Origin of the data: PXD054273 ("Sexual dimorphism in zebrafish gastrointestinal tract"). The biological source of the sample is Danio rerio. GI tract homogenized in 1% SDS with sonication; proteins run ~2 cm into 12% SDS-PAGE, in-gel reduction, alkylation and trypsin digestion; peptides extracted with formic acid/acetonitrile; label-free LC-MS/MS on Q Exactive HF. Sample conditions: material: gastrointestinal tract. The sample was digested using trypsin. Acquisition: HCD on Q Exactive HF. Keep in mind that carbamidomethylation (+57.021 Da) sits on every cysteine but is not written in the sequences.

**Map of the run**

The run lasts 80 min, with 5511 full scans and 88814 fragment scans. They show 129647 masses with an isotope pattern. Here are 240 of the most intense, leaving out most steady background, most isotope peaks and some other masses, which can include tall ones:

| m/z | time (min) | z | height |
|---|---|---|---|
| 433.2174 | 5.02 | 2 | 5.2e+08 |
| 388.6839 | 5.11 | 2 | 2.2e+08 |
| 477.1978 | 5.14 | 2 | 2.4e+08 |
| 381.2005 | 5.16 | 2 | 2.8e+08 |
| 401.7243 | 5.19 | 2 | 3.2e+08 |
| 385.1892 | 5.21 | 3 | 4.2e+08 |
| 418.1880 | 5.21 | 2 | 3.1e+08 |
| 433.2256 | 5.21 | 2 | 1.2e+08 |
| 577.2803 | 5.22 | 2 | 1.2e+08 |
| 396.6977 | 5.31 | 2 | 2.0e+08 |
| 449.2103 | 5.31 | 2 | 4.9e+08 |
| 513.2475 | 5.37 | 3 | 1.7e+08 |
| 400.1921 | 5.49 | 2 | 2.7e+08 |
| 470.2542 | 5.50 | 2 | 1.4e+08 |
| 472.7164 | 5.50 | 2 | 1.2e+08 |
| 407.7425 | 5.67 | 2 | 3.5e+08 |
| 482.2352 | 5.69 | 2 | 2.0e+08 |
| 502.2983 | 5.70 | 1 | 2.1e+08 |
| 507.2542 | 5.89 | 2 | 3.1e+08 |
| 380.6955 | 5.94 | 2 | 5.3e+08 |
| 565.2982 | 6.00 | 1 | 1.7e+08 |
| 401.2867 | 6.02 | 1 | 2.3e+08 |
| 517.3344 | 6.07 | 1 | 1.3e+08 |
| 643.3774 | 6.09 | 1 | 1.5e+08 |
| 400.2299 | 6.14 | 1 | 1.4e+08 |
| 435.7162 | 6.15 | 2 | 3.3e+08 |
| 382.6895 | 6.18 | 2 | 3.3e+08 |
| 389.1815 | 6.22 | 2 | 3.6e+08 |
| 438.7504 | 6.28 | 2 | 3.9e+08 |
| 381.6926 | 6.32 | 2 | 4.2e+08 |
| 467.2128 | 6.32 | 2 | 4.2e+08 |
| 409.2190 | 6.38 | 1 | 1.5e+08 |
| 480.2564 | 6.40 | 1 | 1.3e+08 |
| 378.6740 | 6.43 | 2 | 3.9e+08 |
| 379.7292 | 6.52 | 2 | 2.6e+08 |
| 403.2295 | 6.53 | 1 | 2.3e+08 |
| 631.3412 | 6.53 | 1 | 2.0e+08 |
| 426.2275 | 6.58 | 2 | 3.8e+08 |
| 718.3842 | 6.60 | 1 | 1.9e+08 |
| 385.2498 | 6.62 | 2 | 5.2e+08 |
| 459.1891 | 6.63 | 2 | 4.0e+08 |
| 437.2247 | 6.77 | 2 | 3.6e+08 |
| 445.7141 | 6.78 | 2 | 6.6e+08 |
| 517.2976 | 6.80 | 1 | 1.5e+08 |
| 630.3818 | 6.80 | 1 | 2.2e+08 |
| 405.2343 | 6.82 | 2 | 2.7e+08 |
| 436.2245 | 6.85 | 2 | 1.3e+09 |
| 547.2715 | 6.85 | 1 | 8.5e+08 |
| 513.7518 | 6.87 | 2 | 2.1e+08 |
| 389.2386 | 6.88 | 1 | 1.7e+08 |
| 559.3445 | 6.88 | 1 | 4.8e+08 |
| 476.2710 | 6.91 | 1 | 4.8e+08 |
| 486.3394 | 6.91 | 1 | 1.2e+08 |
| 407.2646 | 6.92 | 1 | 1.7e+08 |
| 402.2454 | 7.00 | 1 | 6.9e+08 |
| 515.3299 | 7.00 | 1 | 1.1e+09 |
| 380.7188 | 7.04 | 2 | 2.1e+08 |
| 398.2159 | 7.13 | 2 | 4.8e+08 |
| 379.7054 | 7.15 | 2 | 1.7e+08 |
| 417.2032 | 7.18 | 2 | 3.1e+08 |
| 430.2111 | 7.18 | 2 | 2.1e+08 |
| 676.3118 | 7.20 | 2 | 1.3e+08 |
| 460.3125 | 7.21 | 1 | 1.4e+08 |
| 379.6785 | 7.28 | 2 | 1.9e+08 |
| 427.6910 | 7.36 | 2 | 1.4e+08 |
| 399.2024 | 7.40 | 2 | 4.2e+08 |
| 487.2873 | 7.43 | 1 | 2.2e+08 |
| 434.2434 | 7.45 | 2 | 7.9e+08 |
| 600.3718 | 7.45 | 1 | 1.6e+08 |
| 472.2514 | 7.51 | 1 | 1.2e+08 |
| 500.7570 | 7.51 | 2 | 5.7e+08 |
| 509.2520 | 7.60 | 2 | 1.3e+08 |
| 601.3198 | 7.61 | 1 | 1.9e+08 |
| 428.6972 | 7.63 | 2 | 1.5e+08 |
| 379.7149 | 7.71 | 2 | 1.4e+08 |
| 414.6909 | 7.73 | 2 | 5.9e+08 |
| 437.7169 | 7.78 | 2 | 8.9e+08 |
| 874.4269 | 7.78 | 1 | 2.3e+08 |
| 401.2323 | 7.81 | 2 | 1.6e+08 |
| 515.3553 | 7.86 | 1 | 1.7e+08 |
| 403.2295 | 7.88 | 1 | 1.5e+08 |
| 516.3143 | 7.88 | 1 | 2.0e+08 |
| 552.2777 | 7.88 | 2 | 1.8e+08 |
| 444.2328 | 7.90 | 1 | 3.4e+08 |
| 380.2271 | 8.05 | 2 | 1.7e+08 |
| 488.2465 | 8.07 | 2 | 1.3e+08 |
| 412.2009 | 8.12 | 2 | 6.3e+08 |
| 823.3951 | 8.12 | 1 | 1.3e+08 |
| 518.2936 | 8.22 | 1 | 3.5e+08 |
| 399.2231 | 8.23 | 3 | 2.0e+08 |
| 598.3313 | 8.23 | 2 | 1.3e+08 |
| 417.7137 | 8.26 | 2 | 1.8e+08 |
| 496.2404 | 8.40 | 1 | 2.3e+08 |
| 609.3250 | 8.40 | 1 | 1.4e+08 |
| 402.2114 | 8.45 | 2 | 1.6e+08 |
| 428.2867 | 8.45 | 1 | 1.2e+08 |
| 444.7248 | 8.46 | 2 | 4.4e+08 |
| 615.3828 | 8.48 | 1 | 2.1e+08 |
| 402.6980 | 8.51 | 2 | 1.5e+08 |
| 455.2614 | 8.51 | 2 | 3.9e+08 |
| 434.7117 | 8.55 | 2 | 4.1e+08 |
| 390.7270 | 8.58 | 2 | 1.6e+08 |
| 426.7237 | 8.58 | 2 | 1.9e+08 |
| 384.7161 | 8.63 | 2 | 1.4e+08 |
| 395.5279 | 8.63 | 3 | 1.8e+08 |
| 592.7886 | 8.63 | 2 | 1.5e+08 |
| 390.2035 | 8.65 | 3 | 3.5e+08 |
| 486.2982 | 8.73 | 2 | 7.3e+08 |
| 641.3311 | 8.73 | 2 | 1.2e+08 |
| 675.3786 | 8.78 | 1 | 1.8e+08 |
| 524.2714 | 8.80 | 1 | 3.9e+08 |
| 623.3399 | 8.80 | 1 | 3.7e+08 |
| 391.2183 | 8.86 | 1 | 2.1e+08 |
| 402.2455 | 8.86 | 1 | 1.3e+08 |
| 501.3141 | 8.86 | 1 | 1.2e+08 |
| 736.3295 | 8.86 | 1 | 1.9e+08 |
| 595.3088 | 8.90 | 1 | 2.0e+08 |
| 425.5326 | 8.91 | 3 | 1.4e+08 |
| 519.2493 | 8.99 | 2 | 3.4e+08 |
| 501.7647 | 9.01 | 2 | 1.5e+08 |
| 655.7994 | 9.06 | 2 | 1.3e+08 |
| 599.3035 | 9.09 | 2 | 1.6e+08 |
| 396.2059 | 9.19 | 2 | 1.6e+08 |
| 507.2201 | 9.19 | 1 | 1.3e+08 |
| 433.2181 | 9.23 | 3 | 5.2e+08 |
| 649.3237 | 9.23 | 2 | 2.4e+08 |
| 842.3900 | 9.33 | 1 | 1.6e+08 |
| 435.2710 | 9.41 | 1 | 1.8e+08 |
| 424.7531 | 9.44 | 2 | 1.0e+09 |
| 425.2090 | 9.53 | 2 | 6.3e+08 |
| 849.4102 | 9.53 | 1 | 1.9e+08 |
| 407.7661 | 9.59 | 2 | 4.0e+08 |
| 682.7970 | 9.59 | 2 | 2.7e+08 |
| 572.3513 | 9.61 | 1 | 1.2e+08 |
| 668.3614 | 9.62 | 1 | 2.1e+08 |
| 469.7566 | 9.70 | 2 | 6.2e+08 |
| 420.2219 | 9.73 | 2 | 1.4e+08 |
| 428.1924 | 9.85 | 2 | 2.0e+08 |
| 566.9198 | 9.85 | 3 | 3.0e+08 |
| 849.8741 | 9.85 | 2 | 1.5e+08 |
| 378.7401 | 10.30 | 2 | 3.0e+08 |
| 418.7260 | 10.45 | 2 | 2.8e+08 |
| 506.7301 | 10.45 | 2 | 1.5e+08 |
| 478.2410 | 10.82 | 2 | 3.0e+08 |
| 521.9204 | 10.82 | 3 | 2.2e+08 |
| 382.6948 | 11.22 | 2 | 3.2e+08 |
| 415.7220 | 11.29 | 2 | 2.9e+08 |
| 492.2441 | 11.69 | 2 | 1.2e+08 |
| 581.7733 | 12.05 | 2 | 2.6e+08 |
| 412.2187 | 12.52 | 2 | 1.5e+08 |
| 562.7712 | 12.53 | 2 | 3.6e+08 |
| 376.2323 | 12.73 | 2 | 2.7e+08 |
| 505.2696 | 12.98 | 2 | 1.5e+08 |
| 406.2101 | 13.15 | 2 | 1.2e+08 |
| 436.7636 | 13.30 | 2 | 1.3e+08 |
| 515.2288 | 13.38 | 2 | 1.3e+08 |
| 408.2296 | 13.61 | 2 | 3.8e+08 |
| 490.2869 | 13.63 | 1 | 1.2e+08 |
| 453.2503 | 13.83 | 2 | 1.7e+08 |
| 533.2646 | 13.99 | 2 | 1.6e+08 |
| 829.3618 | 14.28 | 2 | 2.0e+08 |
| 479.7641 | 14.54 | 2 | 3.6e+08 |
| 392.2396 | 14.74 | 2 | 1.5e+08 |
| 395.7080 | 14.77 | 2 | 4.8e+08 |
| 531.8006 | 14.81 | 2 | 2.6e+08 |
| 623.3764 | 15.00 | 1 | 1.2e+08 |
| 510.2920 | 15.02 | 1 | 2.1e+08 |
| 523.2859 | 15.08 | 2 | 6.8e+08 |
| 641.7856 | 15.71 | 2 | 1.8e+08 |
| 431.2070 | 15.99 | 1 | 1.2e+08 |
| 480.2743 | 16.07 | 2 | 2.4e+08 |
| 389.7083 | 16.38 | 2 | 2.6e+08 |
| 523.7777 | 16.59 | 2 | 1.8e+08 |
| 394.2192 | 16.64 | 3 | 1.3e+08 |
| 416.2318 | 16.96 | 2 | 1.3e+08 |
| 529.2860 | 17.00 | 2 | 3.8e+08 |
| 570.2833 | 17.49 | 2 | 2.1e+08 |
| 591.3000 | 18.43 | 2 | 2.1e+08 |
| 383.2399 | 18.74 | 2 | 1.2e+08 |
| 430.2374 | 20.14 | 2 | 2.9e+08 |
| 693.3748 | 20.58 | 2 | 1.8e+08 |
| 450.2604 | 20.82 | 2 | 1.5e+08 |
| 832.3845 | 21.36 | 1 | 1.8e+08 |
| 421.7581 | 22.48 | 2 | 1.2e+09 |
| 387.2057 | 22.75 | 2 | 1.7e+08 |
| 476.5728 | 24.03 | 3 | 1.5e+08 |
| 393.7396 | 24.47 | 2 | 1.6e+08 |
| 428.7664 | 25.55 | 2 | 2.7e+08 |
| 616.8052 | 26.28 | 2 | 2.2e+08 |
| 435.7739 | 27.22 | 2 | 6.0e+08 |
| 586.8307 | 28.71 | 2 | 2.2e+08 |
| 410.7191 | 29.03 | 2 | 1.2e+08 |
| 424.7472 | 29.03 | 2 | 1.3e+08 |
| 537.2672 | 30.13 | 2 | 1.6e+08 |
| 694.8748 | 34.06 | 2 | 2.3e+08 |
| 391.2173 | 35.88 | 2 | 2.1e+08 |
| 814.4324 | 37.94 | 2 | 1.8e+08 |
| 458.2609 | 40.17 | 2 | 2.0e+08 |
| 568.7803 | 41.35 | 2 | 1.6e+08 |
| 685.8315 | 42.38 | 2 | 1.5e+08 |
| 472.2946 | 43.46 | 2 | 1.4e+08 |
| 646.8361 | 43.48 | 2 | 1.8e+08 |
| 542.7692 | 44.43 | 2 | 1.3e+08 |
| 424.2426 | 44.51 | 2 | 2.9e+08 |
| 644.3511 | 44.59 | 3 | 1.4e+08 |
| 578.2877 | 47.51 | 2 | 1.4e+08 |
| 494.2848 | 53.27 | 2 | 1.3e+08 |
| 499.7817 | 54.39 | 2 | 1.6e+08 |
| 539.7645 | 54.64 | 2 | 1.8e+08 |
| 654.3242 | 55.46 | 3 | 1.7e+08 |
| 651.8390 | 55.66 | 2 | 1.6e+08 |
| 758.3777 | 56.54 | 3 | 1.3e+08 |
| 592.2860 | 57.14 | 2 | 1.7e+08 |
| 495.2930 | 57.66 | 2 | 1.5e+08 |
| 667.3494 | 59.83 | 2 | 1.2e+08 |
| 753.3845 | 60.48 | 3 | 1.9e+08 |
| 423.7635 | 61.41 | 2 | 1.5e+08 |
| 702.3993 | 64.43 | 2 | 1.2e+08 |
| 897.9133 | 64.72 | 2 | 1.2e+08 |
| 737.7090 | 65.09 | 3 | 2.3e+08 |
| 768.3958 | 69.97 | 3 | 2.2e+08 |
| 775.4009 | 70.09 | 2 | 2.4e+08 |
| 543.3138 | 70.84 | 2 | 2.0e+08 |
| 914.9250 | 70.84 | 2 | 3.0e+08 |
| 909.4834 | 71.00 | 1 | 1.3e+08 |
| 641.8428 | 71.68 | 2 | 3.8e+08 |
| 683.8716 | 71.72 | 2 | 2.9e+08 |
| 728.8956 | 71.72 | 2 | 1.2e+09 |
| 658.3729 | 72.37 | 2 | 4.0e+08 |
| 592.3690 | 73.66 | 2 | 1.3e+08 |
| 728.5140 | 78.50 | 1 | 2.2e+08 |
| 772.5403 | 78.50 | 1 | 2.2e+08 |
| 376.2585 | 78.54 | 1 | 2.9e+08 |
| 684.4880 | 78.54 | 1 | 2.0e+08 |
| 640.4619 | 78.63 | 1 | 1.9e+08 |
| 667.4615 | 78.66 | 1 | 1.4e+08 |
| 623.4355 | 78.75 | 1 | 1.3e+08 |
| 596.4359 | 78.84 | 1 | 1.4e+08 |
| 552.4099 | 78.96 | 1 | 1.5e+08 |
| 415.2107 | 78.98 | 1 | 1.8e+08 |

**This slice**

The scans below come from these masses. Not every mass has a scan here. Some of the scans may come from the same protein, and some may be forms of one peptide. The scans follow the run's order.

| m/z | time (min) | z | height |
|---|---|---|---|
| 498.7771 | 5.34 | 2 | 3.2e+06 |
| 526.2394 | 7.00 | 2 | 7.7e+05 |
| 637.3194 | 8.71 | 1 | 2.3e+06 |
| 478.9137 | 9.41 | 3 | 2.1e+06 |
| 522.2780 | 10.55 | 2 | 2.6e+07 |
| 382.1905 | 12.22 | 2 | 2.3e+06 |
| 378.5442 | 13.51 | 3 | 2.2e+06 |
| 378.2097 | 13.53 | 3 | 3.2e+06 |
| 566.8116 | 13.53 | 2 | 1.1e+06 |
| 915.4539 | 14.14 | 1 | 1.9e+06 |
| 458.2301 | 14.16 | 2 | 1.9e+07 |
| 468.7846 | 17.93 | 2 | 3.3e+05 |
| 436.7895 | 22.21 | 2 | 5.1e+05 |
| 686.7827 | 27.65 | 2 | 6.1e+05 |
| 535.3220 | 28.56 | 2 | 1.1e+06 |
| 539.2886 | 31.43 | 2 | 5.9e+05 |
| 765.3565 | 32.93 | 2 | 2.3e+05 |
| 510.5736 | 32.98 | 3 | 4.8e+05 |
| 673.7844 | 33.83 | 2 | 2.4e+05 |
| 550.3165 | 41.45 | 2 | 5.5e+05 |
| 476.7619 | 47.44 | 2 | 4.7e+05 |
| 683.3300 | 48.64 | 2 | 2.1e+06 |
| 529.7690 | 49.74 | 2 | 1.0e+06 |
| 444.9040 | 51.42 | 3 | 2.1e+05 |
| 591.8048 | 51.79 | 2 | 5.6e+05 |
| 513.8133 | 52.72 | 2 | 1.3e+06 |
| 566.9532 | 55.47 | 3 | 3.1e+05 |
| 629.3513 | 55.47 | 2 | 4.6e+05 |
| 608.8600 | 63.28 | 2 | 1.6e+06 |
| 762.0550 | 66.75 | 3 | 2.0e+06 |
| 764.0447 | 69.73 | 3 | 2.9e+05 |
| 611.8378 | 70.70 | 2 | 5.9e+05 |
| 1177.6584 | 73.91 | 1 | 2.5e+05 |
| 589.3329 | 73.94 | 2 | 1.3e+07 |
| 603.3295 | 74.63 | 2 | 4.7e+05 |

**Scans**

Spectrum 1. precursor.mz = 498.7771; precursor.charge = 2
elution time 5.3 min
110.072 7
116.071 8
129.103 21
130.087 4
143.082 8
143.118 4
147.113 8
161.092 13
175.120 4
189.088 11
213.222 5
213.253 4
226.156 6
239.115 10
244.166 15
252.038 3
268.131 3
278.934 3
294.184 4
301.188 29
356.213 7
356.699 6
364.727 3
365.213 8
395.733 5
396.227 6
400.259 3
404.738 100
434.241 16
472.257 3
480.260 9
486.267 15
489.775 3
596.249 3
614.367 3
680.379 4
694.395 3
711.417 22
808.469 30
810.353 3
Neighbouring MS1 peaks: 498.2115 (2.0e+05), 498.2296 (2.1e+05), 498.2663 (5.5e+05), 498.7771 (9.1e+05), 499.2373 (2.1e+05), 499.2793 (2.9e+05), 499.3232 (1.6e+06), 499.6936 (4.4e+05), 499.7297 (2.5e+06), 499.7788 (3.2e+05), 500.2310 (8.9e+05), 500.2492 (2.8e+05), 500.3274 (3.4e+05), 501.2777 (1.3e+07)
Fragment matches:
- 129.103: y1-H2O+
- 130.087: y1-NH3+
- 147.113: y1+
- 161.092: a2+
- 189.088: b2+
- 226.156: int. PK
- 268.131: b3-H2O+
- 356.213: y6++
- 396.227: y7-NH3++
- 404.738: y7++
- 486.267: y4+
- 489.775: prec-H2O++
- 614.367: y5+
- 694.395: y6-NH3+
- 711.417: y6+
- 808.469: y7+
Interpretation: STPPKPQNK
Est. probability: 99%

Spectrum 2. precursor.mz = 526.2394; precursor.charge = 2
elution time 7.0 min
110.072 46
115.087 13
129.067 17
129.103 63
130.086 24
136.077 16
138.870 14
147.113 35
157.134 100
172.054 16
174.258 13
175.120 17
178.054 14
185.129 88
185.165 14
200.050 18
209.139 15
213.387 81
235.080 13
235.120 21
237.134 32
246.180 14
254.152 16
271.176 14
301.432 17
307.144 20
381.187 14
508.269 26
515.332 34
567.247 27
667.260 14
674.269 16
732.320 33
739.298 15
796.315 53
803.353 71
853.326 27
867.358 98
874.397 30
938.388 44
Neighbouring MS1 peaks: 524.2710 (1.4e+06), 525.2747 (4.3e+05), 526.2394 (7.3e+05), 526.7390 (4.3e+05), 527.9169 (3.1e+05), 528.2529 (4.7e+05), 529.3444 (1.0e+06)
Fragment matches:
- 129.103: y1-H2O+
- 130.086: y1-NH3+
- 147.113: y1+
- 157.134: a2+
- 185.129: b2+
- 381.187: y3+
- 567.247: y5+
- 732.320: y8-CH4SO+
- 739.298: y7+
- 796.315: y8+
- 803.353: y9-CH4SO+
- 867.358: y9+
- 874.397: y10-CH4SO+
- 938.388: y10+
Interpretation: IAAGGDGESM[Oxidation]K
Est. probability: 99%

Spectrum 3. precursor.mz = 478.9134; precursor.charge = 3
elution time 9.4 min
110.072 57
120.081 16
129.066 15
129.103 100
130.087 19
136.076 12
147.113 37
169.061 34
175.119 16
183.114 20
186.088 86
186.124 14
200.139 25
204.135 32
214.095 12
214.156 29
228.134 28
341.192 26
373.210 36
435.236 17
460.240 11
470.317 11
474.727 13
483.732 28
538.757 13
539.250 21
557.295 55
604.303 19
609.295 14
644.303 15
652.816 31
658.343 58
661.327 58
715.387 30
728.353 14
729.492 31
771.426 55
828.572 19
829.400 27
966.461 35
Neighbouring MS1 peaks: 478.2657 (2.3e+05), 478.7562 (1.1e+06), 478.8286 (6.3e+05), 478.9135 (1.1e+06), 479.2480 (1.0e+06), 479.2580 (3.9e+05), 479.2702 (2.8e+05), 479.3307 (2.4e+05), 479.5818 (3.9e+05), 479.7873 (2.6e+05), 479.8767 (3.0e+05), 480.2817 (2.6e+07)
Fragment matches:
- 110.072: imm H
- 129.103: y1-H2O+
- 130.087: y1-NH3+
- 147.113: y1+
- 186.124: y2-H2O+
- 200.139: a2+
- 204.135: y2+
- 228.134: b2+
- 341.192: y3+
- 474.727: y8-H2O++
- 483.732: y8++
- 538.757: y9-H2O++
- 604.303: y10++
- 652.816: y11-NH3++
- 661.327: y11++
- 728.353: y6+
- 829.400: y7+
- 966.461: y8+
Interpretation: INLQHTCQVHGK
Est. probability: 99%

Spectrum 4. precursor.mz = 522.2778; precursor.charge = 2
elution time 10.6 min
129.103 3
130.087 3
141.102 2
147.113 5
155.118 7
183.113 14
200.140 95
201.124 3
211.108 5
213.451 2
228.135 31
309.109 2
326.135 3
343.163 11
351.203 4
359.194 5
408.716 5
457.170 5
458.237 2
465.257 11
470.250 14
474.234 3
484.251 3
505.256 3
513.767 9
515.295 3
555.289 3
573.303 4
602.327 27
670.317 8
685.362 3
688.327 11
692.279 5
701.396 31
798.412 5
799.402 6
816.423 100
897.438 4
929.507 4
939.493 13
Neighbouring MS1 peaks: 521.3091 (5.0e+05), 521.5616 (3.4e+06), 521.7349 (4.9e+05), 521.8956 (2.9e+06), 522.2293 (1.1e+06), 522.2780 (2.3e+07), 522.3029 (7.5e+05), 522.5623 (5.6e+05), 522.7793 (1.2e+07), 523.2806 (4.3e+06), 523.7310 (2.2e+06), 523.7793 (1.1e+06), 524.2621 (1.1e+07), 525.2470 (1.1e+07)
Fragment matches:
- 129.103: y1-H2O+
- 130.087: y1-NH3+
- 147.113: y1+
- 200.140: a2+
- 211.108: b2-NH3+
- 228.135: b2+
- 326.135: b3-NH3+
- 343.163: b3+
- 351.203: y6++
- 359.194: y3+
- 408.716: y7++
- 458.237: int. DVSR
- 465.257: y8++
- 513.767: prec-NH3++
- 515.295: y4+
- 602.327: y5+
- 685.362: b6+
- 701.396: y6+
- 798.412: y7-H2O+
- 799.402: y7-NH3+
- 816.423: y7+
- 897.438: b8+
- 929.507: y8+
Interpretation: NLDVSRPDK
Est. probability: 99%

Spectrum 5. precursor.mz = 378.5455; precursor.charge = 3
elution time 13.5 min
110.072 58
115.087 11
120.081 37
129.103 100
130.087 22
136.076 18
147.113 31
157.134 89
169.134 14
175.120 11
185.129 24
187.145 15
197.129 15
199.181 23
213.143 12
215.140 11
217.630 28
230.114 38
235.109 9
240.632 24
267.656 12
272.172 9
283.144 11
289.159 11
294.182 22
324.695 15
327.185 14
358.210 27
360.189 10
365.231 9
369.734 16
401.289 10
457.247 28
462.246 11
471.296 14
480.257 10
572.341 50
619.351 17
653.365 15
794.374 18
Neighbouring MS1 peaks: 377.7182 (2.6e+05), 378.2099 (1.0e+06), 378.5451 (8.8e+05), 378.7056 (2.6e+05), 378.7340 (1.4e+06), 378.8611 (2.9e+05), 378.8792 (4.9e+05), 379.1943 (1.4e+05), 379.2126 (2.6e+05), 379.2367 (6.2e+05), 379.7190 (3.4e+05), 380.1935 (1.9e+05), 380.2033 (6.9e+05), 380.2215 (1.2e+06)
Fragment matches:
- 110.072: imm H
- 120.081: imm F
- 129.103: y1-H2O+
- 130.087: y1-NH3+
- 136.076: imm Y
- 147.113: y1+
- 240.632: b4++
- 289.159: b5++
- 294.182: y2+
- 327.185: y5++
- 360.189: int. PVY
- 365.231: b3+
- 457.247: y3+
- 462.246: b4-H2O+
- 480.257: b4+
- 653.365: y5+
Interpretation: HKVDPVYFK at M+1
Est. probability: 99%

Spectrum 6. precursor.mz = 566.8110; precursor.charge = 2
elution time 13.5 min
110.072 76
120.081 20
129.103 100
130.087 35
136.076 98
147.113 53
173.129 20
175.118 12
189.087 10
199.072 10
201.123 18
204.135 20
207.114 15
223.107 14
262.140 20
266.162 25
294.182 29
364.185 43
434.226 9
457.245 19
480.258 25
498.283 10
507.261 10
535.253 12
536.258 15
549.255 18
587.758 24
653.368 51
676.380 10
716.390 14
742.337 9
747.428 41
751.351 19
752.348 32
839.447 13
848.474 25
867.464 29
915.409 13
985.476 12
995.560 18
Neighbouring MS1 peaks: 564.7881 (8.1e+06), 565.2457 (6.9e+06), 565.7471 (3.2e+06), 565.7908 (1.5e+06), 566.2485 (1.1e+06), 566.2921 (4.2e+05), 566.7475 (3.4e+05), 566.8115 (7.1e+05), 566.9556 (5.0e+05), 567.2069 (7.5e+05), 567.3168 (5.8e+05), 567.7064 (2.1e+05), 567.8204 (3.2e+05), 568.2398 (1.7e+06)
Fragment matches:
- 110.072: imm H
- 120.081: imm F
- 129.103: y1-H2O+
- 130.087: y1-NH3+
- 136.076: imm Y
- 147.113: y1+
- 266.162: b2+
- 294.182: y2+
- 457.245: y3+
- 480.258: b4+
- 498.283: y8++
- 507.261: int. PVYF
- 653.368: y5+
- 676.380: b6+
- 839.447: b7+
- 867.464: y7+
- 995.560: y8+
Interpretation: HKVDPVYFK
Est. probability: 99%

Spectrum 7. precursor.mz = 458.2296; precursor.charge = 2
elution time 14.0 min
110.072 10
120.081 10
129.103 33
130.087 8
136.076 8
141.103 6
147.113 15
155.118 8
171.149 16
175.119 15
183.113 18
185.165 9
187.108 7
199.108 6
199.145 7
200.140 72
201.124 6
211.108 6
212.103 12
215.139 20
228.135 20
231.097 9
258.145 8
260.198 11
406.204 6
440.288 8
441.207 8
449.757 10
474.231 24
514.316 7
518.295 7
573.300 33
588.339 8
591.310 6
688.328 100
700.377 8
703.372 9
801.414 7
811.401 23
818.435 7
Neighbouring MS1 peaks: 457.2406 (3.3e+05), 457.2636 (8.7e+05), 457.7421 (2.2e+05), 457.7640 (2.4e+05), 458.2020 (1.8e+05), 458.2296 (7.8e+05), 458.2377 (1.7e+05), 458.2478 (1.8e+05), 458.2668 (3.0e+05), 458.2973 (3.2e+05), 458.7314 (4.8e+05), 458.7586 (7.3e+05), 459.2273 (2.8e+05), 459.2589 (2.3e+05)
Compared with scan 4, this peptide measures about 128.10 Da lighter. The peaks in common include that scan's b2+. Shifted by that mass: scan 4's y3+ to 231.097 (y2+ here), y5+ to 474.231 (y4+ here), y6+ to 573.300 (y5+ here), y7+ to 688.328 (y6+ here), y8+ to 801.414 (y7+ here).
Fragment matches:
- 187.108: int. VS
- 200.140: a2+
- 211.108: b2-NH3+
- 228.135: b2+
- 231.097: y2+
- 474.231: y4+
- 573.300: y5+
- 688.328: y6+
- 801.414: y7+
Interpretation: NLDVSRPD
Est. probability: 99%

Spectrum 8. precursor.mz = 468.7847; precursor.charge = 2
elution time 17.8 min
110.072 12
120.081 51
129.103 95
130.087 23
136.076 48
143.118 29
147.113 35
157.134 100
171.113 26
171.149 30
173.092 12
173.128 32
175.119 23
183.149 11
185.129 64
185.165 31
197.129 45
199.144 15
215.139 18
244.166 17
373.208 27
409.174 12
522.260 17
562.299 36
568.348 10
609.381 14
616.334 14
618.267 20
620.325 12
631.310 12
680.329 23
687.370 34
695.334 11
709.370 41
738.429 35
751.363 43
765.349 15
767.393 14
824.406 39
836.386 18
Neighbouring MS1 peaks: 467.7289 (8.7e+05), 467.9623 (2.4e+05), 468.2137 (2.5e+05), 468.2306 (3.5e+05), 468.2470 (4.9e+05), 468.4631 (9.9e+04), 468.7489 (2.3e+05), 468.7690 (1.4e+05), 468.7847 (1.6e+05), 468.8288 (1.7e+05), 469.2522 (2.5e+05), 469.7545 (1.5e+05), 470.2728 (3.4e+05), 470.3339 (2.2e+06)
Fragment matches:
- 110.072: imm H
- 171.149: a2+
- 175.119: y1+
- 199.144: b2+
- 609.381: y5+
- 738.429: y6+
Interpretation: VVEILAHR
Est. probability: 45%

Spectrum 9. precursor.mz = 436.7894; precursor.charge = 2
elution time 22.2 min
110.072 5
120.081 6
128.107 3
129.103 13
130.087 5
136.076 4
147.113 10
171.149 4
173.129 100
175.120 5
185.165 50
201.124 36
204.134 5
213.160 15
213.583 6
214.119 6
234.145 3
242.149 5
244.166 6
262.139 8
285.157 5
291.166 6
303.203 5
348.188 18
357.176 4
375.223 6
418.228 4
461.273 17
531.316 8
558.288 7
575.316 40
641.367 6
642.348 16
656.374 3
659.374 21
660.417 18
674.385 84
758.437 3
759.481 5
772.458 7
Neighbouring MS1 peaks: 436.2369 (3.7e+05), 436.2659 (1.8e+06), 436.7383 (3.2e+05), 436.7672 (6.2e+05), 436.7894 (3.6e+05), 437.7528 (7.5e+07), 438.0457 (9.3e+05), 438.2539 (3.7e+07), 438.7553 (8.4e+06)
Fragment matches:
- 120.081: imm F
- 129.103: y1-H2O+
- 130.087: y1-NH3+
- 147.113: y1+
- 185.165: a2+
- 213.160: b2+
- 244.166: y2+
- 660.417: y5+
- 759.481: y6+
Interpretation: IVFLRPK
Est. probability: 45%

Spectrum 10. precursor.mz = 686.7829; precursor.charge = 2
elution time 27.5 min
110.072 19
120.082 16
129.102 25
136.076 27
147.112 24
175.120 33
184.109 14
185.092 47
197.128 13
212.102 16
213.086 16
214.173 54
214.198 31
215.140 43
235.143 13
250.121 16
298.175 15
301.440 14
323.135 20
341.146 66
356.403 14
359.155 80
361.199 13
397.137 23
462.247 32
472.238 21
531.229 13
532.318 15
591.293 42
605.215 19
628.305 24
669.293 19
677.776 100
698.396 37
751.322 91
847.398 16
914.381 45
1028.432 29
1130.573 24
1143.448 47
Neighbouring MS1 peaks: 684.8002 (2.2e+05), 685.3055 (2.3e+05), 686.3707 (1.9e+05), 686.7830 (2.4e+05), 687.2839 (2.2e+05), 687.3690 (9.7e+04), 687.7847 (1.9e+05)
Fragment matches:
- 136.076: imm Y
- 175.120: y1+
- 212.102: b2-H2O+
- 213.086: b2-NH3+
- 361.199: y2+
- 462.247: y3+
- 591.293: y4+
- 605.215: b5-NH3+
- 677.776: prec-H2O++
- 751.322: y5+
- 914.381: y6+
- 1028.432: y7+
- 1143.448: y8+
Interpretation: QTDNYCETWR
Est. probability: 99%

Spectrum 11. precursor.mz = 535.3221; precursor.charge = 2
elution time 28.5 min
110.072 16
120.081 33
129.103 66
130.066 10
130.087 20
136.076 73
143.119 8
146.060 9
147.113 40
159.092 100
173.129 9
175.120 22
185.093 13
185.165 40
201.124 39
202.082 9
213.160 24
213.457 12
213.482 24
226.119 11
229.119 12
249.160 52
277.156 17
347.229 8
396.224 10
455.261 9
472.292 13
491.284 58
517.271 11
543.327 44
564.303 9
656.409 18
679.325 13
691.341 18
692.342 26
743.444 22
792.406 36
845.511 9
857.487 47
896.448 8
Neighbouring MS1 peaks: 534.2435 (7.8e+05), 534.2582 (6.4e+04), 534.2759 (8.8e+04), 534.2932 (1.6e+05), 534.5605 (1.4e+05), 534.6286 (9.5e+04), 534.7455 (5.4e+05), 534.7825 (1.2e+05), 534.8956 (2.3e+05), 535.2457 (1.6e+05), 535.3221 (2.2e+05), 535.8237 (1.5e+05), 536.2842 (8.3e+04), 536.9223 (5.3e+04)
Fragment matches:
- 175.120: y1+
- 185.165: a2+
- 213.160: b2+
- 396.224: b4-H2O+
- 455.261: y4-NH3+
- 472.292: y4+
- 543.327: y5+
- 656.409: y6+
- 743.444: y7+
- 857.487: y8+
Interpretation: VLNSIAPTVR
Est. probability: 99%

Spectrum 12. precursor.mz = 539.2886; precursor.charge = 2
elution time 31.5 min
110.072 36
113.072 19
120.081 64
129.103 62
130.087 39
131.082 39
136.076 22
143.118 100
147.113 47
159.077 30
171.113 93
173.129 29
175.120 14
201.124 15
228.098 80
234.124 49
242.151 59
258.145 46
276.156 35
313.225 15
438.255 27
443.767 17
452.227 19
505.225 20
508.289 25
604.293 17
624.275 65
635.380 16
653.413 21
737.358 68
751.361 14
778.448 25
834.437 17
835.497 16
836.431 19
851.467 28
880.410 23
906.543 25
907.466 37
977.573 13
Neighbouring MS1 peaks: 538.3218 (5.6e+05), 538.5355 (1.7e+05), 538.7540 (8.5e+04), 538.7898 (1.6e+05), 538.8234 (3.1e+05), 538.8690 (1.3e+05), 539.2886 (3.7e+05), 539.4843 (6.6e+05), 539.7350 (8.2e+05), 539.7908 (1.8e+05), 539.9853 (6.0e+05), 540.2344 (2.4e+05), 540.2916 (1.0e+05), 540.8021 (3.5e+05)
Fragment matches:
- 136.076: imm Y
- 143.118: a2+
- 171.113: b2+
- 175.120: y1+
- 242.151: b3+
- 452.227: y3+
- 624.275: y5+
- 737.358: y6+
- 836.431: y7+
- 907.466: y8+
Interpretation: AVAVLGDYNR
Est. probability: 99%

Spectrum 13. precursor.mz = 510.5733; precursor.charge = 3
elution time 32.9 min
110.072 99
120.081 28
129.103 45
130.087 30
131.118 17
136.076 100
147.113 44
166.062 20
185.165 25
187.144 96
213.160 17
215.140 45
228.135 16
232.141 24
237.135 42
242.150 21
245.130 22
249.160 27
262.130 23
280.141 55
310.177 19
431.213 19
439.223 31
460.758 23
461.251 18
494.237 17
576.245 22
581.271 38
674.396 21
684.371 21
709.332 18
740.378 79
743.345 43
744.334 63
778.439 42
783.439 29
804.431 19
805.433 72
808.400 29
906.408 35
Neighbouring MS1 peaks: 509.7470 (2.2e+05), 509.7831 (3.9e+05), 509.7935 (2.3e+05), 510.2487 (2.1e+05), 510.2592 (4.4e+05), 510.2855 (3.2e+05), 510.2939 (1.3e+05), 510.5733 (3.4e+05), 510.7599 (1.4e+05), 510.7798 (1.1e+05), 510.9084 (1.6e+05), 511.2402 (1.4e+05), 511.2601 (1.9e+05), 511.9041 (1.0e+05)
Fragment matches:
- 120.081: imm F
- 136.076: imm Y
- 232.141: y2+
- 494.237: y4+
- 576.245: b5+
- 581.271: y5+
- 744.334: y6+
Interpretation: M[Oxidation]KDNAPIYSFDGR
Est. probability: 90%

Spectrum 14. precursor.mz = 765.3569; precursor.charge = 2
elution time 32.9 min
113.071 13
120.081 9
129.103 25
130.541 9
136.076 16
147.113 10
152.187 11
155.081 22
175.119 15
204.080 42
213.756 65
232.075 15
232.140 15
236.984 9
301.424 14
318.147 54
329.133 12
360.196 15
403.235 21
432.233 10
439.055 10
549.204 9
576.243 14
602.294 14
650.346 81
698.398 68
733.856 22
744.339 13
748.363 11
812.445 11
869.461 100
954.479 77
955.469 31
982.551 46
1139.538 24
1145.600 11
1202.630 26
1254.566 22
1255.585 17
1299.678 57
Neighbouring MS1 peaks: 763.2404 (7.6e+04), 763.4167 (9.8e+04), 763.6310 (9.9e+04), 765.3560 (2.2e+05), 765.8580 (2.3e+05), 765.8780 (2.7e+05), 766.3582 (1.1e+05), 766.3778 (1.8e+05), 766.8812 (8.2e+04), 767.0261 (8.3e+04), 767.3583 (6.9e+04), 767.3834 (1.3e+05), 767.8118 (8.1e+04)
Same neutral mass as scan 13, in a different charge state and at about the same time. Shared peaks include scan 13's b5+, y2+ and y6+.
Fragment matches:
- 120.081: imm F
- 136.076: imm Y
- 175.119: y1+
- 232.140: y2+
- 576.243: b5+
- 744.339: y6+
- 954.479: y8+
- 1139.538: y10+
- 1254.566: y11+
Interpretation: M[Oxidation]KDNAPIYSFDGR
Est. probability: 99%
Looks chimeric with: CAPGYIGNPQLGQR (2+), giving b2+ 232.075, y3+ 360.196, y8+ 869.461, y10+ 1145.600, y11+ 1202.630, y12+ 1299.678

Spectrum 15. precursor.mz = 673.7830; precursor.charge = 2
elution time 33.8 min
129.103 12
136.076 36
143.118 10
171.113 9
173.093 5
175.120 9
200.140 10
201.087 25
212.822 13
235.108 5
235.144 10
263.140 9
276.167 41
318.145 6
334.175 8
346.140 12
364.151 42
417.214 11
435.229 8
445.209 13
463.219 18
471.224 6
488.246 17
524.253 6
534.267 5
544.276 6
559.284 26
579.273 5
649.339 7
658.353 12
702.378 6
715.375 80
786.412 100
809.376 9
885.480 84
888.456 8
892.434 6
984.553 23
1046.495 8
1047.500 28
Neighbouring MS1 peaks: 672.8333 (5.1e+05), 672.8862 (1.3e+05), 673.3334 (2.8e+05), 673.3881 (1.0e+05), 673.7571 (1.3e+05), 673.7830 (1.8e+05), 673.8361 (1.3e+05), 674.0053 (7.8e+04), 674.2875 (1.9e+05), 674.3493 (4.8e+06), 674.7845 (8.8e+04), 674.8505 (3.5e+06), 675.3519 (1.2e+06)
Fragment matches:
- 175.120: y1+
- 649.339: y5+
- 809.376: y6+
Interpretation: GADFM[Oxidation]CFQQAR
Est. probability: 90%

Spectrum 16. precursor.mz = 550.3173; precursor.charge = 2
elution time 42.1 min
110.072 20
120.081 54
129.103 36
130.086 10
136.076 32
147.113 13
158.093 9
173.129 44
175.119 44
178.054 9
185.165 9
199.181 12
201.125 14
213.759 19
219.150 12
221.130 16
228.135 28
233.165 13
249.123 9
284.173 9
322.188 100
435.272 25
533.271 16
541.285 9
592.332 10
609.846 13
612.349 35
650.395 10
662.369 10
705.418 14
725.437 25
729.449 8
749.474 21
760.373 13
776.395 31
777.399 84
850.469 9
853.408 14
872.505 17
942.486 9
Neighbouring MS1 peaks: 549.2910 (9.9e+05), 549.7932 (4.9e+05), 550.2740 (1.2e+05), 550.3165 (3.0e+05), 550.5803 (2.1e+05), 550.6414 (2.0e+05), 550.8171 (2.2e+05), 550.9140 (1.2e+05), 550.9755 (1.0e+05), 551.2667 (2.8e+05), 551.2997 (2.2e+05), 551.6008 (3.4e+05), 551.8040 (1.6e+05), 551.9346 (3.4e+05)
Fragment matches:
- 110.072: imm H
- 120.081: imm F
- 129.103: y1-H2O+
- 130.086: y1-NH3+
- 147.113: y1+
- 228.135: b3+
- 284.173: y2+
- 612.349: y5+
- 725.437: y6+
- 872.505: y7+
Interpretation: LGGFLAEKHK
Est. probability: 90%

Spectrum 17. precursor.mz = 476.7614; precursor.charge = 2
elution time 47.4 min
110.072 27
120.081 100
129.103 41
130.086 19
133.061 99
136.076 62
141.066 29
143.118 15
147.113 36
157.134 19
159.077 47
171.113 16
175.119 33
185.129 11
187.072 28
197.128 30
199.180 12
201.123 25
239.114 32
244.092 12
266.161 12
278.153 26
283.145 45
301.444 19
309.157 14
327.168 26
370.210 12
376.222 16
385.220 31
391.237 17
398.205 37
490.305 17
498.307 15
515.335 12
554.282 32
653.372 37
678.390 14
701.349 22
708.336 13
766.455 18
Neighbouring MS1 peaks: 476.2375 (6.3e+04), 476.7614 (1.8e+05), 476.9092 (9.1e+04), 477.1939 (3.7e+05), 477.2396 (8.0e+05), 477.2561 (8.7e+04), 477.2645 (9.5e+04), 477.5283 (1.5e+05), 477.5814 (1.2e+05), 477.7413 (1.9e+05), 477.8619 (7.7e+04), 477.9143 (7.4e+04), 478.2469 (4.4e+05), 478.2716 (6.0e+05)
Fragment matches:
- 129.103: y1-H2O+
- 130.086: y1-NH3+
- 136.076: imm Y
- 147.113: y1+
- 159.077: a2+
- 187.072: b2+
- 278.153: y2+
- 376.222: int. IYV
- 391.237: y3+
- 490.305: y4+
- 653.372: y5+
- 766.455: y6+
Interpretation: ADIYVIMK
Est. probability: 99%

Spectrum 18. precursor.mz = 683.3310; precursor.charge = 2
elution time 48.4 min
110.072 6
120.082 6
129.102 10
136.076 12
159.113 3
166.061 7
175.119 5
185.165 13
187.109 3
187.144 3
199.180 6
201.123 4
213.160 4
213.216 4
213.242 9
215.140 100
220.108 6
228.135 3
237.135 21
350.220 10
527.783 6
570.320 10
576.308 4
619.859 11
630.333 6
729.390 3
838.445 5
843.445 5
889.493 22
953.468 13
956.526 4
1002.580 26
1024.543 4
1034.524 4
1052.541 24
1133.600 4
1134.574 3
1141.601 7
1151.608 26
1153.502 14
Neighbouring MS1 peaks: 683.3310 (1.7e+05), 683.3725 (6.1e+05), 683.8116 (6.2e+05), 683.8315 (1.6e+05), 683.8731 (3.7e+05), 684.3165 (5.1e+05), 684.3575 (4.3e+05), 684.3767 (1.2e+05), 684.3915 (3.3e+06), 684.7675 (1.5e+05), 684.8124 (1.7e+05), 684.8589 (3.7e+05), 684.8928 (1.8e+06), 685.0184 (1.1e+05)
Fragment matches:
- 120.082: imm F
- 175.119: y1+
- 185.165: a2+
- 213.160: b2+
- 1153.502: y9+
Interpretation: IVDEDFELTER
Est. probability: 60%

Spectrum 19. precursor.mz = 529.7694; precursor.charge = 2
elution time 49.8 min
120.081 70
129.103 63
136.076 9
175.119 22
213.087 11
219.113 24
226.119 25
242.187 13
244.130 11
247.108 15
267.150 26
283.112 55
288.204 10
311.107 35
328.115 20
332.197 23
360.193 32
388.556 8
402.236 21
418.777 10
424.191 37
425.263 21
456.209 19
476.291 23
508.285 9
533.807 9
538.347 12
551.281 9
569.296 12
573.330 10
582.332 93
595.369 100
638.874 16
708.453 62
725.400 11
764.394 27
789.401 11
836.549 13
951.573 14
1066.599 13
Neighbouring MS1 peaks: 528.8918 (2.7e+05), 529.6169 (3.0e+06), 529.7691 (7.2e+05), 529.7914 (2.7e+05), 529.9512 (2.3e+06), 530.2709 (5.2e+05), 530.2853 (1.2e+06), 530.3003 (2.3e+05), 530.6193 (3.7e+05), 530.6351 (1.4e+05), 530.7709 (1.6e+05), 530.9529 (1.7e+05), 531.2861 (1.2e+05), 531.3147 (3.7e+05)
Fragment matches:
- 120.081: imm F
- 129.103: y1-H2O+
- 267.150: a2+
- 402.236: y4+
- 764.394: y7+
Interpretation: FFTNFPSAK
Est. probability: 90%
Looks chimeric with: M[Oxidation]YLPDDKLGLHLR (3+), giving y1+ 175.119, y2+ 288.204, b2+ 311.107, b3+ 424.191, y3+ 425.263, y4+ 538.347, y5+ 595.369, y6+ 708.453, y7+ 836.549, y8+ 951.573, y9+ 1066.599

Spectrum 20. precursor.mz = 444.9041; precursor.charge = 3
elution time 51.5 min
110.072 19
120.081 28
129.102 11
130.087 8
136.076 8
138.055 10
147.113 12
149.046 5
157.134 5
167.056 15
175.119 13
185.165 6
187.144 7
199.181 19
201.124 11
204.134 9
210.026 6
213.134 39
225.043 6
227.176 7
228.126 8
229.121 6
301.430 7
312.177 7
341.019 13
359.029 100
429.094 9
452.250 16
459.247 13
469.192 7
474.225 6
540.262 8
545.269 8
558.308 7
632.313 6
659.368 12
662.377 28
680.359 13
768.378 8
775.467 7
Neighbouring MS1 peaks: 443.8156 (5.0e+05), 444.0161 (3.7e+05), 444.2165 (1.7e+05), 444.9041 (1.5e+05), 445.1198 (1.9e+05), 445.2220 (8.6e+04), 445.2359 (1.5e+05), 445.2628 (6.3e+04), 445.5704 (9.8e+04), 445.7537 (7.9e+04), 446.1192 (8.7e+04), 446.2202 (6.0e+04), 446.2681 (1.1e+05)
Fragment matches:
- 110.072: imm H
- 120.081: imm F
- 129.102: y1-H2O+
- 130.087: y1-NH3+
- 147.113: y1+
- 204.134: y2+
- 452.250: y4+
- 540.262: b5+
- 680.359: y6+
- 768.378: b7+
Interpretation: VHM[Oxidation]VGIDIFTGK
Est. probability: 90%

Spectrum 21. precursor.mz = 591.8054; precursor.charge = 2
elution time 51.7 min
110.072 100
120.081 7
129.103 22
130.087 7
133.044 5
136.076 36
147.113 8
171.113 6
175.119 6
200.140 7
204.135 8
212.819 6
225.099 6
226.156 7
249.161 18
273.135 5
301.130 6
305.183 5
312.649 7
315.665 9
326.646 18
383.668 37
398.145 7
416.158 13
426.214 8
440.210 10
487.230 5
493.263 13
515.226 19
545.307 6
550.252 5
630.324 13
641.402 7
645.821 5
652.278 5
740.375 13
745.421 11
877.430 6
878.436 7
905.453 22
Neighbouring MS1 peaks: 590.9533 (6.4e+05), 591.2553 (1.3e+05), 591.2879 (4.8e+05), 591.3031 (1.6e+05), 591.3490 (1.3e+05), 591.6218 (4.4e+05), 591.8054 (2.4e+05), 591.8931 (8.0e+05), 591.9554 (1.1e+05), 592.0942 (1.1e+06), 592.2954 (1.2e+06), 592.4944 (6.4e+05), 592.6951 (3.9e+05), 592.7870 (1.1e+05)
Fragment matches:
- 133.044: imm C(cam)
- 136.076: imm Y
- 175.119: y1+
- 249.161: a2+
- 545.307: y4+
- 745.421: y6+
- 905.453: y7+
Interpretation: YLCSLLQER at M+1
Est. probability: 85%

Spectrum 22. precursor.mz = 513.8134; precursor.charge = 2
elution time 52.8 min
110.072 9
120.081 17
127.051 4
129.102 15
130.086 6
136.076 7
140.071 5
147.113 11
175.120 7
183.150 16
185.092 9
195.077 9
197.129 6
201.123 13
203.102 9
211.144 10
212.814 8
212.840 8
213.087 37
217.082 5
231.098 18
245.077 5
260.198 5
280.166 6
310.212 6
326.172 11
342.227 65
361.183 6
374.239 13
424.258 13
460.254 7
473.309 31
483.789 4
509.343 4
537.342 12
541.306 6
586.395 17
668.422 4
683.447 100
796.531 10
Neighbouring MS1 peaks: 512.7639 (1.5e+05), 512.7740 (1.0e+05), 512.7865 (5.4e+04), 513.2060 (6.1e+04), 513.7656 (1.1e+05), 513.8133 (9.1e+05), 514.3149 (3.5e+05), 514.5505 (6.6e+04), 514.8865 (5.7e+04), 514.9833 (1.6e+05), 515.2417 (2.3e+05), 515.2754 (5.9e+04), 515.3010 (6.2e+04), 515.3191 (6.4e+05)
Fragment matches:
- 129.102: y1-H2O+
- 130.086: y1-NH3+
- 147.113: y1+
- 183.150: int. LP-CO
- 203.102: a2+
- 211.144: int. LP
- 213.087: b2-H2O+
- 231.098: b2+
- 260.198: y2+
- 310.212: int. PIV
- 326.172: b3-H2O+
- 342.227: y6++
- 374.239: y3+
- 424.258: int. PIVN
- 473.309: y4+
- 537.342: int. PIVNL
- 586.395: y5+
- 683.447: y6+
- 796.531: y7+
Interpretation: ETLPIVNLK
Est. probability: 99%

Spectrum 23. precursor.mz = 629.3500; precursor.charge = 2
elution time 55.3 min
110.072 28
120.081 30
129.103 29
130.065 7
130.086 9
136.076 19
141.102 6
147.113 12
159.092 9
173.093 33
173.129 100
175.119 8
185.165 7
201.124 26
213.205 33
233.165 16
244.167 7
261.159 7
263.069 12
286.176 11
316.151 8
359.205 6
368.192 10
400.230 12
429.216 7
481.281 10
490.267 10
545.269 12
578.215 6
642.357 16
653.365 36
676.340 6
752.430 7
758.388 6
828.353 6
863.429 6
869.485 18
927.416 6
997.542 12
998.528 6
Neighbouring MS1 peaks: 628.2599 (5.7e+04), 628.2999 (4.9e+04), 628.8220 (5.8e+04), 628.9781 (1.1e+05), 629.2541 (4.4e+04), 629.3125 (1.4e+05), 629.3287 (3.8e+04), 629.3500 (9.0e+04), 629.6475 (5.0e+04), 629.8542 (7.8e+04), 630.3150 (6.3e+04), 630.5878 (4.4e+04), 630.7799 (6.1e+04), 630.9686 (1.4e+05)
Fragment matches:
- 120.081: imm F
- 175.119: y1+
- 233.165: a2+
- 261.159: b2+
- 400.230: y4+
- 490.267: y9-H2O++
- 642.357: y6+
- 869.485: y8+
- 997.542: y9+
Interpretation: FLQNIEIGPAR
Est. probability: 99%

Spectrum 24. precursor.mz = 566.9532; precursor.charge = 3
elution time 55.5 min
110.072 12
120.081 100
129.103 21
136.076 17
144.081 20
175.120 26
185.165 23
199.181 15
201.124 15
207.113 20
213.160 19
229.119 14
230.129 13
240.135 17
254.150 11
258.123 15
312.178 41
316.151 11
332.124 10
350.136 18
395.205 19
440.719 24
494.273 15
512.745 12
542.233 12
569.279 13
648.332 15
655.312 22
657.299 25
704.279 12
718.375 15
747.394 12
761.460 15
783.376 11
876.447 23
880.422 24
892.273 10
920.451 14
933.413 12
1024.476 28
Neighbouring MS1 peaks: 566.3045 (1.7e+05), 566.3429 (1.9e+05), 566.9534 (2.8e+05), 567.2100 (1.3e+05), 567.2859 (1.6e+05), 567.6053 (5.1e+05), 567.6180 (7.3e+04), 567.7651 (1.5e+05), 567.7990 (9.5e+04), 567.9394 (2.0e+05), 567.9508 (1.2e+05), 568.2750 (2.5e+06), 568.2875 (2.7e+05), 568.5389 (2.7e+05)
Fragment matches:
- 110.072: imm H
- 120.081: imm F
- 175.120: y1+
- 185.165: int. IV-CO
- 201.124: int. DI-CO
- 207.113: a2+
- 213.160: int. IV
- 229.119: int. DI
- 312.178: y2+
- 316.151: int. SDI
- 332.124: b3-H2O+
- 350.136: b3+
- 440.719: y7++
- 512.745: y9++
- 569.279: y10++
- 783.376: y6+
- 880.422: y7+
- 1024.476: y9+
Interpretation: FSDIVIGSPLENDHR
Est. probability: 99%

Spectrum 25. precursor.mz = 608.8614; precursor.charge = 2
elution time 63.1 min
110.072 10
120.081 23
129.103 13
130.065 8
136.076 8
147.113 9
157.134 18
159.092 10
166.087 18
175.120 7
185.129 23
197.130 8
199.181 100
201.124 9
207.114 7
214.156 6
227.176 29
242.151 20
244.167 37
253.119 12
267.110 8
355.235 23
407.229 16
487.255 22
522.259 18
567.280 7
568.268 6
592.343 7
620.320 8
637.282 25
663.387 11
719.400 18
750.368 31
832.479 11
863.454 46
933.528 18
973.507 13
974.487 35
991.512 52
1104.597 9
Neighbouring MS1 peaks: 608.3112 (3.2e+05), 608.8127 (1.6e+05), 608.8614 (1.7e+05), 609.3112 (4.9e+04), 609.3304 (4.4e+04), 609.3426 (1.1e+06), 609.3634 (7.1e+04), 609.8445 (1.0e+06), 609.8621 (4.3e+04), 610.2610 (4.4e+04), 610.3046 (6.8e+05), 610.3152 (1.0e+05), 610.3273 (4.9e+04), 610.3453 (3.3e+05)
Fragment matches:
- 129.103: y1-H2O+
- 147.113: y1+
- 157.134: a2+
- 185.129: b2+
- 620.320: y6+
- 719.400: y7+
- 832.479: y8+
- 933.528: y9+
Interpretation: ALVTIVDTLGSK
Est. probability: 90%

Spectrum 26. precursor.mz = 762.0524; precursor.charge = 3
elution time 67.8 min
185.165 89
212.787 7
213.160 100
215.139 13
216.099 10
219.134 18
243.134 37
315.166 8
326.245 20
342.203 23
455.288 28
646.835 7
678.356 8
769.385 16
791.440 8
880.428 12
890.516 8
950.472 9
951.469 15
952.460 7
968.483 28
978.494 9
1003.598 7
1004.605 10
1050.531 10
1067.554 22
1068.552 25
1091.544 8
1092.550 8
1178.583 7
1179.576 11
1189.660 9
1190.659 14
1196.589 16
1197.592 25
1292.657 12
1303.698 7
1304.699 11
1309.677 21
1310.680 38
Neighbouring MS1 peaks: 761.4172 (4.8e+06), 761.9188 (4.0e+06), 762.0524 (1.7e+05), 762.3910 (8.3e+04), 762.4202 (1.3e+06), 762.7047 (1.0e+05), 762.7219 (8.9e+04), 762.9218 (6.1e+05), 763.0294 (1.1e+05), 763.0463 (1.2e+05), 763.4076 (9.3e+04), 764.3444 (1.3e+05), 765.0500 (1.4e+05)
Fragment matches:
- 880.428: y17-NH3++
- 951.469: b19-H2O++
- 1067.554: b21++
- 1091.544: b10+
- 1092.550: y21++
- 1178.583: b11+
Interpretation: VAQAHEDIINSPGASGKMILTM at M+1
Est. probability: 60%

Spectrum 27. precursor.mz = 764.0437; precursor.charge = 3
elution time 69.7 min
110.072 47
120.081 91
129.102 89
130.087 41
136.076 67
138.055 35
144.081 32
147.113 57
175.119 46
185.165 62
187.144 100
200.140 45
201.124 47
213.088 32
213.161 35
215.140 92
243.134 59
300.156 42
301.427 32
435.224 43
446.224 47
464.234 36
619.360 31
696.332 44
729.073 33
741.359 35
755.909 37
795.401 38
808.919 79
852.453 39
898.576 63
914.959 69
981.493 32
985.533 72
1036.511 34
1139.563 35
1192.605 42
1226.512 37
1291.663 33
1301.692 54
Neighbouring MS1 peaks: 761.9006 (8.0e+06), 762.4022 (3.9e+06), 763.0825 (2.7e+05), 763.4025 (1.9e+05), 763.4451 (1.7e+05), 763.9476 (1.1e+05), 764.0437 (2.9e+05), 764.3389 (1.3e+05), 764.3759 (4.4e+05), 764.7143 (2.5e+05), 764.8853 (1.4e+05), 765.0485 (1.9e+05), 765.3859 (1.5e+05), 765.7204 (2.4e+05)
Fragment matches:
- 129.102: y1-H2O+
- 130.087: y1-NH3+
- 136.076: imm Y
- 147.113: y1+
- 215.140: a2+
- 243.134: b2+
- 300.156: b3+
- 808.919: y13++
- 914.959: y15++
- 1192.605: y9+
- 1291.663: y10+
Interpretation: IEGCPDPEVVWYKDDQPIK at M+2
Est. probability: 90%

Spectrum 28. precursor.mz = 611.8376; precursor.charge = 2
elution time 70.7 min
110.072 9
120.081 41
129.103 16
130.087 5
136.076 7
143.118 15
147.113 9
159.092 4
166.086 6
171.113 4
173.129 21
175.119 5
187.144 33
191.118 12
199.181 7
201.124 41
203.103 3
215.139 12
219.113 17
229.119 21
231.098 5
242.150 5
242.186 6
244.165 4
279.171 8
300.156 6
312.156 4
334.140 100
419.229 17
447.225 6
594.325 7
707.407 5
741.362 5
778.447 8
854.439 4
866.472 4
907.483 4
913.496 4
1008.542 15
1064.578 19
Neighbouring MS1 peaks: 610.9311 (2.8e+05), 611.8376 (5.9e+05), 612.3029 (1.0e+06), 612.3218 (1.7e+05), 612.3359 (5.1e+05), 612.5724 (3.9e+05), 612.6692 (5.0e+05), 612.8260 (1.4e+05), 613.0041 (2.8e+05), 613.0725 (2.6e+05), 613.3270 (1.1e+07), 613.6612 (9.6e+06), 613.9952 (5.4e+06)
Fragment matches:
- 120.081: imm F
- 129.103: y1-H2O+
- 130.087: y1-NH3+
- 147.113: y1+
- 187.144: a2+
- 201.124: y2-NH3+
- 215.139: b2+
- 419.229: y4-NH3+
- 594.325: y6+
- 707.407: y7+
- 778.447: y8+
- 907.483: y9+
- 1008.542: y10+
Interpretation: TITEAIASAFAK
Est. probability: 99%

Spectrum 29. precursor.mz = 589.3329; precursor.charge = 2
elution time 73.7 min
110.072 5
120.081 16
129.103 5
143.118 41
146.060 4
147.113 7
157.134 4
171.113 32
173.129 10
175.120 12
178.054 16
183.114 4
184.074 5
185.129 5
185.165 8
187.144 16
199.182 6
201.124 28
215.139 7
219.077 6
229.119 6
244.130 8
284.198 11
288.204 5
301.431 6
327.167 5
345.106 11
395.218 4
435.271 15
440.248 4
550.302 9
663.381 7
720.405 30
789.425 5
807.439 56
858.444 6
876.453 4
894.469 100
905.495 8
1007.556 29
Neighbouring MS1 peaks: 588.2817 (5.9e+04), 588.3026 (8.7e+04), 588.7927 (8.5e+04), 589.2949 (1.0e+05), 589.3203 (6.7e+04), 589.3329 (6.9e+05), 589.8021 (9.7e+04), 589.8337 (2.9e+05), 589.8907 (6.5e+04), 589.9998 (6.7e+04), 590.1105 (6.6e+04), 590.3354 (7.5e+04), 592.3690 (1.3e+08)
Fragment matches:
- 120.081: imm F
- 143.118: a2+
- 171.113: b2+
- 173.129: int. LS-CO
- 175.120: y1+
- 183.114: int. LS-H2O
- 201.124: int. LS
- 229.119: int. LD
- 284.198: b3+
- 288.204: y2+
- 395.218: y7-H2O++
- 435.271: y3+
- 440.248: b5-H2O+
- 550.302: y4+
- 663.381: y5+
- 720.405: y6+
- 789.425: y7-H2O+
- 807.439: y7+
- 876.453: y8-H2O+
- 894.469: y8+
- 1007.556: y9+
Interpretation: GLLSSGLDFLR
Est. probability: 99%

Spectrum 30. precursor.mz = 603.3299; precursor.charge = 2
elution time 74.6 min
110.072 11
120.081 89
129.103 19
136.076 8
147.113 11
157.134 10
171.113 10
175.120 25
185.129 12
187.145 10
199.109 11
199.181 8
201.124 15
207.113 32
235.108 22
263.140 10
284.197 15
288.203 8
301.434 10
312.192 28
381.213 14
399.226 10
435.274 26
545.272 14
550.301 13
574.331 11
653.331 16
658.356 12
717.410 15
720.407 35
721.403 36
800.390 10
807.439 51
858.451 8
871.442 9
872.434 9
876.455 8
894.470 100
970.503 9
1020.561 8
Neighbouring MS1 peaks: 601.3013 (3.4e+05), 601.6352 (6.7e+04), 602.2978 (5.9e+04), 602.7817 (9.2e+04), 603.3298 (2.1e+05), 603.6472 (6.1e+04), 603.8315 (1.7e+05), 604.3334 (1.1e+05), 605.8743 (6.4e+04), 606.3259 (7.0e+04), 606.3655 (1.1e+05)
Against scan 29, the neutral mass is about 27.99 Da heavier. Recurring here: that scan's y1+, y2+, y3+, y4+, y6+, y7+ and y8+. Moved by the same mass: that scan's b2+ to 199.109, b3+ to 312.192.
Fragment matches:
- 120.081: imm F
- 171.113: a2+
- 175.120: y1+
- 199.109: b2+
- 201.124: int. LS
- 284.197: a3+
- 288.203: y2+
- 312.192: b3+
- 381.213: b4-H2O+
- 399.226: b4+
- 435.274: y3+
- 550.301: y4+
- 720.407: y6+
- 807.439: y7+
- 876.455: y8-H2O+
- 894.470: y8+
Interpretation: [Formyl]-GLLSSGLDFLR
Est. probability: 85%

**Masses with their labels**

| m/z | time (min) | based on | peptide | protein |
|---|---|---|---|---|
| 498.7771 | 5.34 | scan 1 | STPPKPQNK | cyb5r2 |
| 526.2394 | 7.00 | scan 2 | IAAGGDGESM[Oxidation]K | itga1 |
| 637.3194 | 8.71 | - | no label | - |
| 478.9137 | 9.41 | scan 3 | INLQHTCQVHGK | itga1 |
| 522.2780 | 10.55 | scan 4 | NLDVSRPDK | stt3a |
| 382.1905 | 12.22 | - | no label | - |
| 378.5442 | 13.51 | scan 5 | HKVDPVYFK at M+1 | cygb1 |
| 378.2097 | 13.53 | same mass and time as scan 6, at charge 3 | HKVDPVYFK | cygb1 |
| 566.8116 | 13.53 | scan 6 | HKVDPVYFK | cygb1 |
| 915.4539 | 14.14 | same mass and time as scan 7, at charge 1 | NLDVSRPD | stt3a |
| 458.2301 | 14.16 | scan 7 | NLDVSRPD | stt3a |
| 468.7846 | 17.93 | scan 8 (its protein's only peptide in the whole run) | VVEILAHR (only a guess) | ncapg2, if the peptide is right (rests on one peptide) |
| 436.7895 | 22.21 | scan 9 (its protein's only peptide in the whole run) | IVFLRPK (only a guess) | pnpo, if the peptide is right (rests on one peptide) |
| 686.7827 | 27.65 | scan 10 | QTDNYCETWR | col18a1a |
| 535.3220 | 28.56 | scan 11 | VLNSIAPTVR | itga1 |
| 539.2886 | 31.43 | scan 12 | AVAVLGDYNR | itga1 |
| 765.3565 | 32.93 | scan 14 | M[Oxidation]KDNAPIYSFDGR | col18a1a |
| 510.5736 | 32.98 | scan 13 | M[Oxidation]KDNAPIYSFDGR | col18a1a |
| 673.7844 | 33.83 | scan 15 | GADFM[Oxidation]CFQQAR | col18a1a |
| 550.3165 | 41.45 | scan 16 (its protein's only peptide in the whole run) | LGGFLAEKHK | crfb2 (rests on one peptide) |
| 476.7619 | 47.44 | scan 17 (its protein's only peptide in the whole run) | ADIYVIMK | acy3.1 (or a close relative) (rests on one peptide) |
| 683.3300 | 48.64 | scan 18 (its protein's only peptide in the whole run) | IVDEDFELTER (uncertain) | mylkb, if the peptide is right (rests on one peptide) |
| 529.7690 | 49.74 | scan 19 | FFTNFPSAK | cygb1 |
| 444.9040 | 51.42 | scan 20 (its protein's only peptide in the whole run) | VHM[Oxidation]VGIDIFTGK | eif5a2 (rests on one peptide) |
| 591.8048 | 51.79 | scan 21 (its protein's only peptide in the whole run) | YLCSLLQER at M+1 | ugt5g1 (rests on one peptide) |
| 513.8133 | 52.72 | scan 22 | ETLPIVNLK | col18a1a |
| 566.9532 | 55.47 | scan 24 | FSDIVIGSPLENDHR | itga1 |
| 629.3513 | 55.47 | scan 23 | FLQNIEIGPAR | itga1 |
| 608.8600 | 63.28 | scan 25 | ALVTIVDTLGSK | itga1 |
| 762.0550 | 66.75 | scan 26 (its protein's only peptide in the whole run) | VAQAHEDIINSPGASGKMILTM at M+1 (uncertain) | cryz, if the peptide is right (rests on one peptide) |
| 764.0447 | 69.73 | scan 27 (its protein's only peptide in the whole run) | IEGCPDPEVVWYKDDQPIK at M+2 | mylkb (rests on one peptide) |
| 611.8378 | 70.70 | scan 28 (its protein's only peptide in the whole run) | TITEAIASAFAK | ugt5g1 (rests on one peptide) |
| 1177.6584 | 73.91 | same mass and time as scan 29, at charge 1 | GLLSSGLDFLR | mtdha |
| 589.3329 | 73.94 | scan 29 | GLLSSGLDFLR | mtdha |
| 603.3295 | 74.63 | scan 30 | [Formyl]-GLLSSGLDFLR | mtdha |

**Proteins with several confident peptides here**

- Scans 2, 3, 11, 12, 23, 24 and 25: 7 peptides of Integrin alpha-1 isoform X1 (itga1, A0A8M9QKV2). These scans cover residues 152-161, 192-202, 300-309, 344-355, 583-597, 618-628 and 678-689 of its 1183 residues.
- Scans 4 and 7: 2 peptides of Dolichyl-diphosphooligosaccharide--protein glycosyltransferase subunit STT3A (stt3a, Q7ZUY9). These scans cover residues 432-440 of its 705 residues.
- Scans 5, 6 and 19: 2 peptides of Cytoglobin-1 (cygb1, Q8UUR3). These scans cover residues 46-54 and 114-122 of its 174 residues.
- Scans 10, 13, 14, 15 and 22: 4 peptides of Collagen alpha-1(XVIII) chain (col18a1a, A0A8M9QJR2). These scans cover residues 1489-1499, 1528-1536, 1555-1567 and 1591-1600 of its 1645 residues.
- Scans 21 and 28: 2 peptides of UDP glucuronosyltransferase 5 family, polypeptide G1 isoform X1 (ugt5g1, A0AC58G026). These scans cover residues 218-226 and 320-331 of its 528 residues.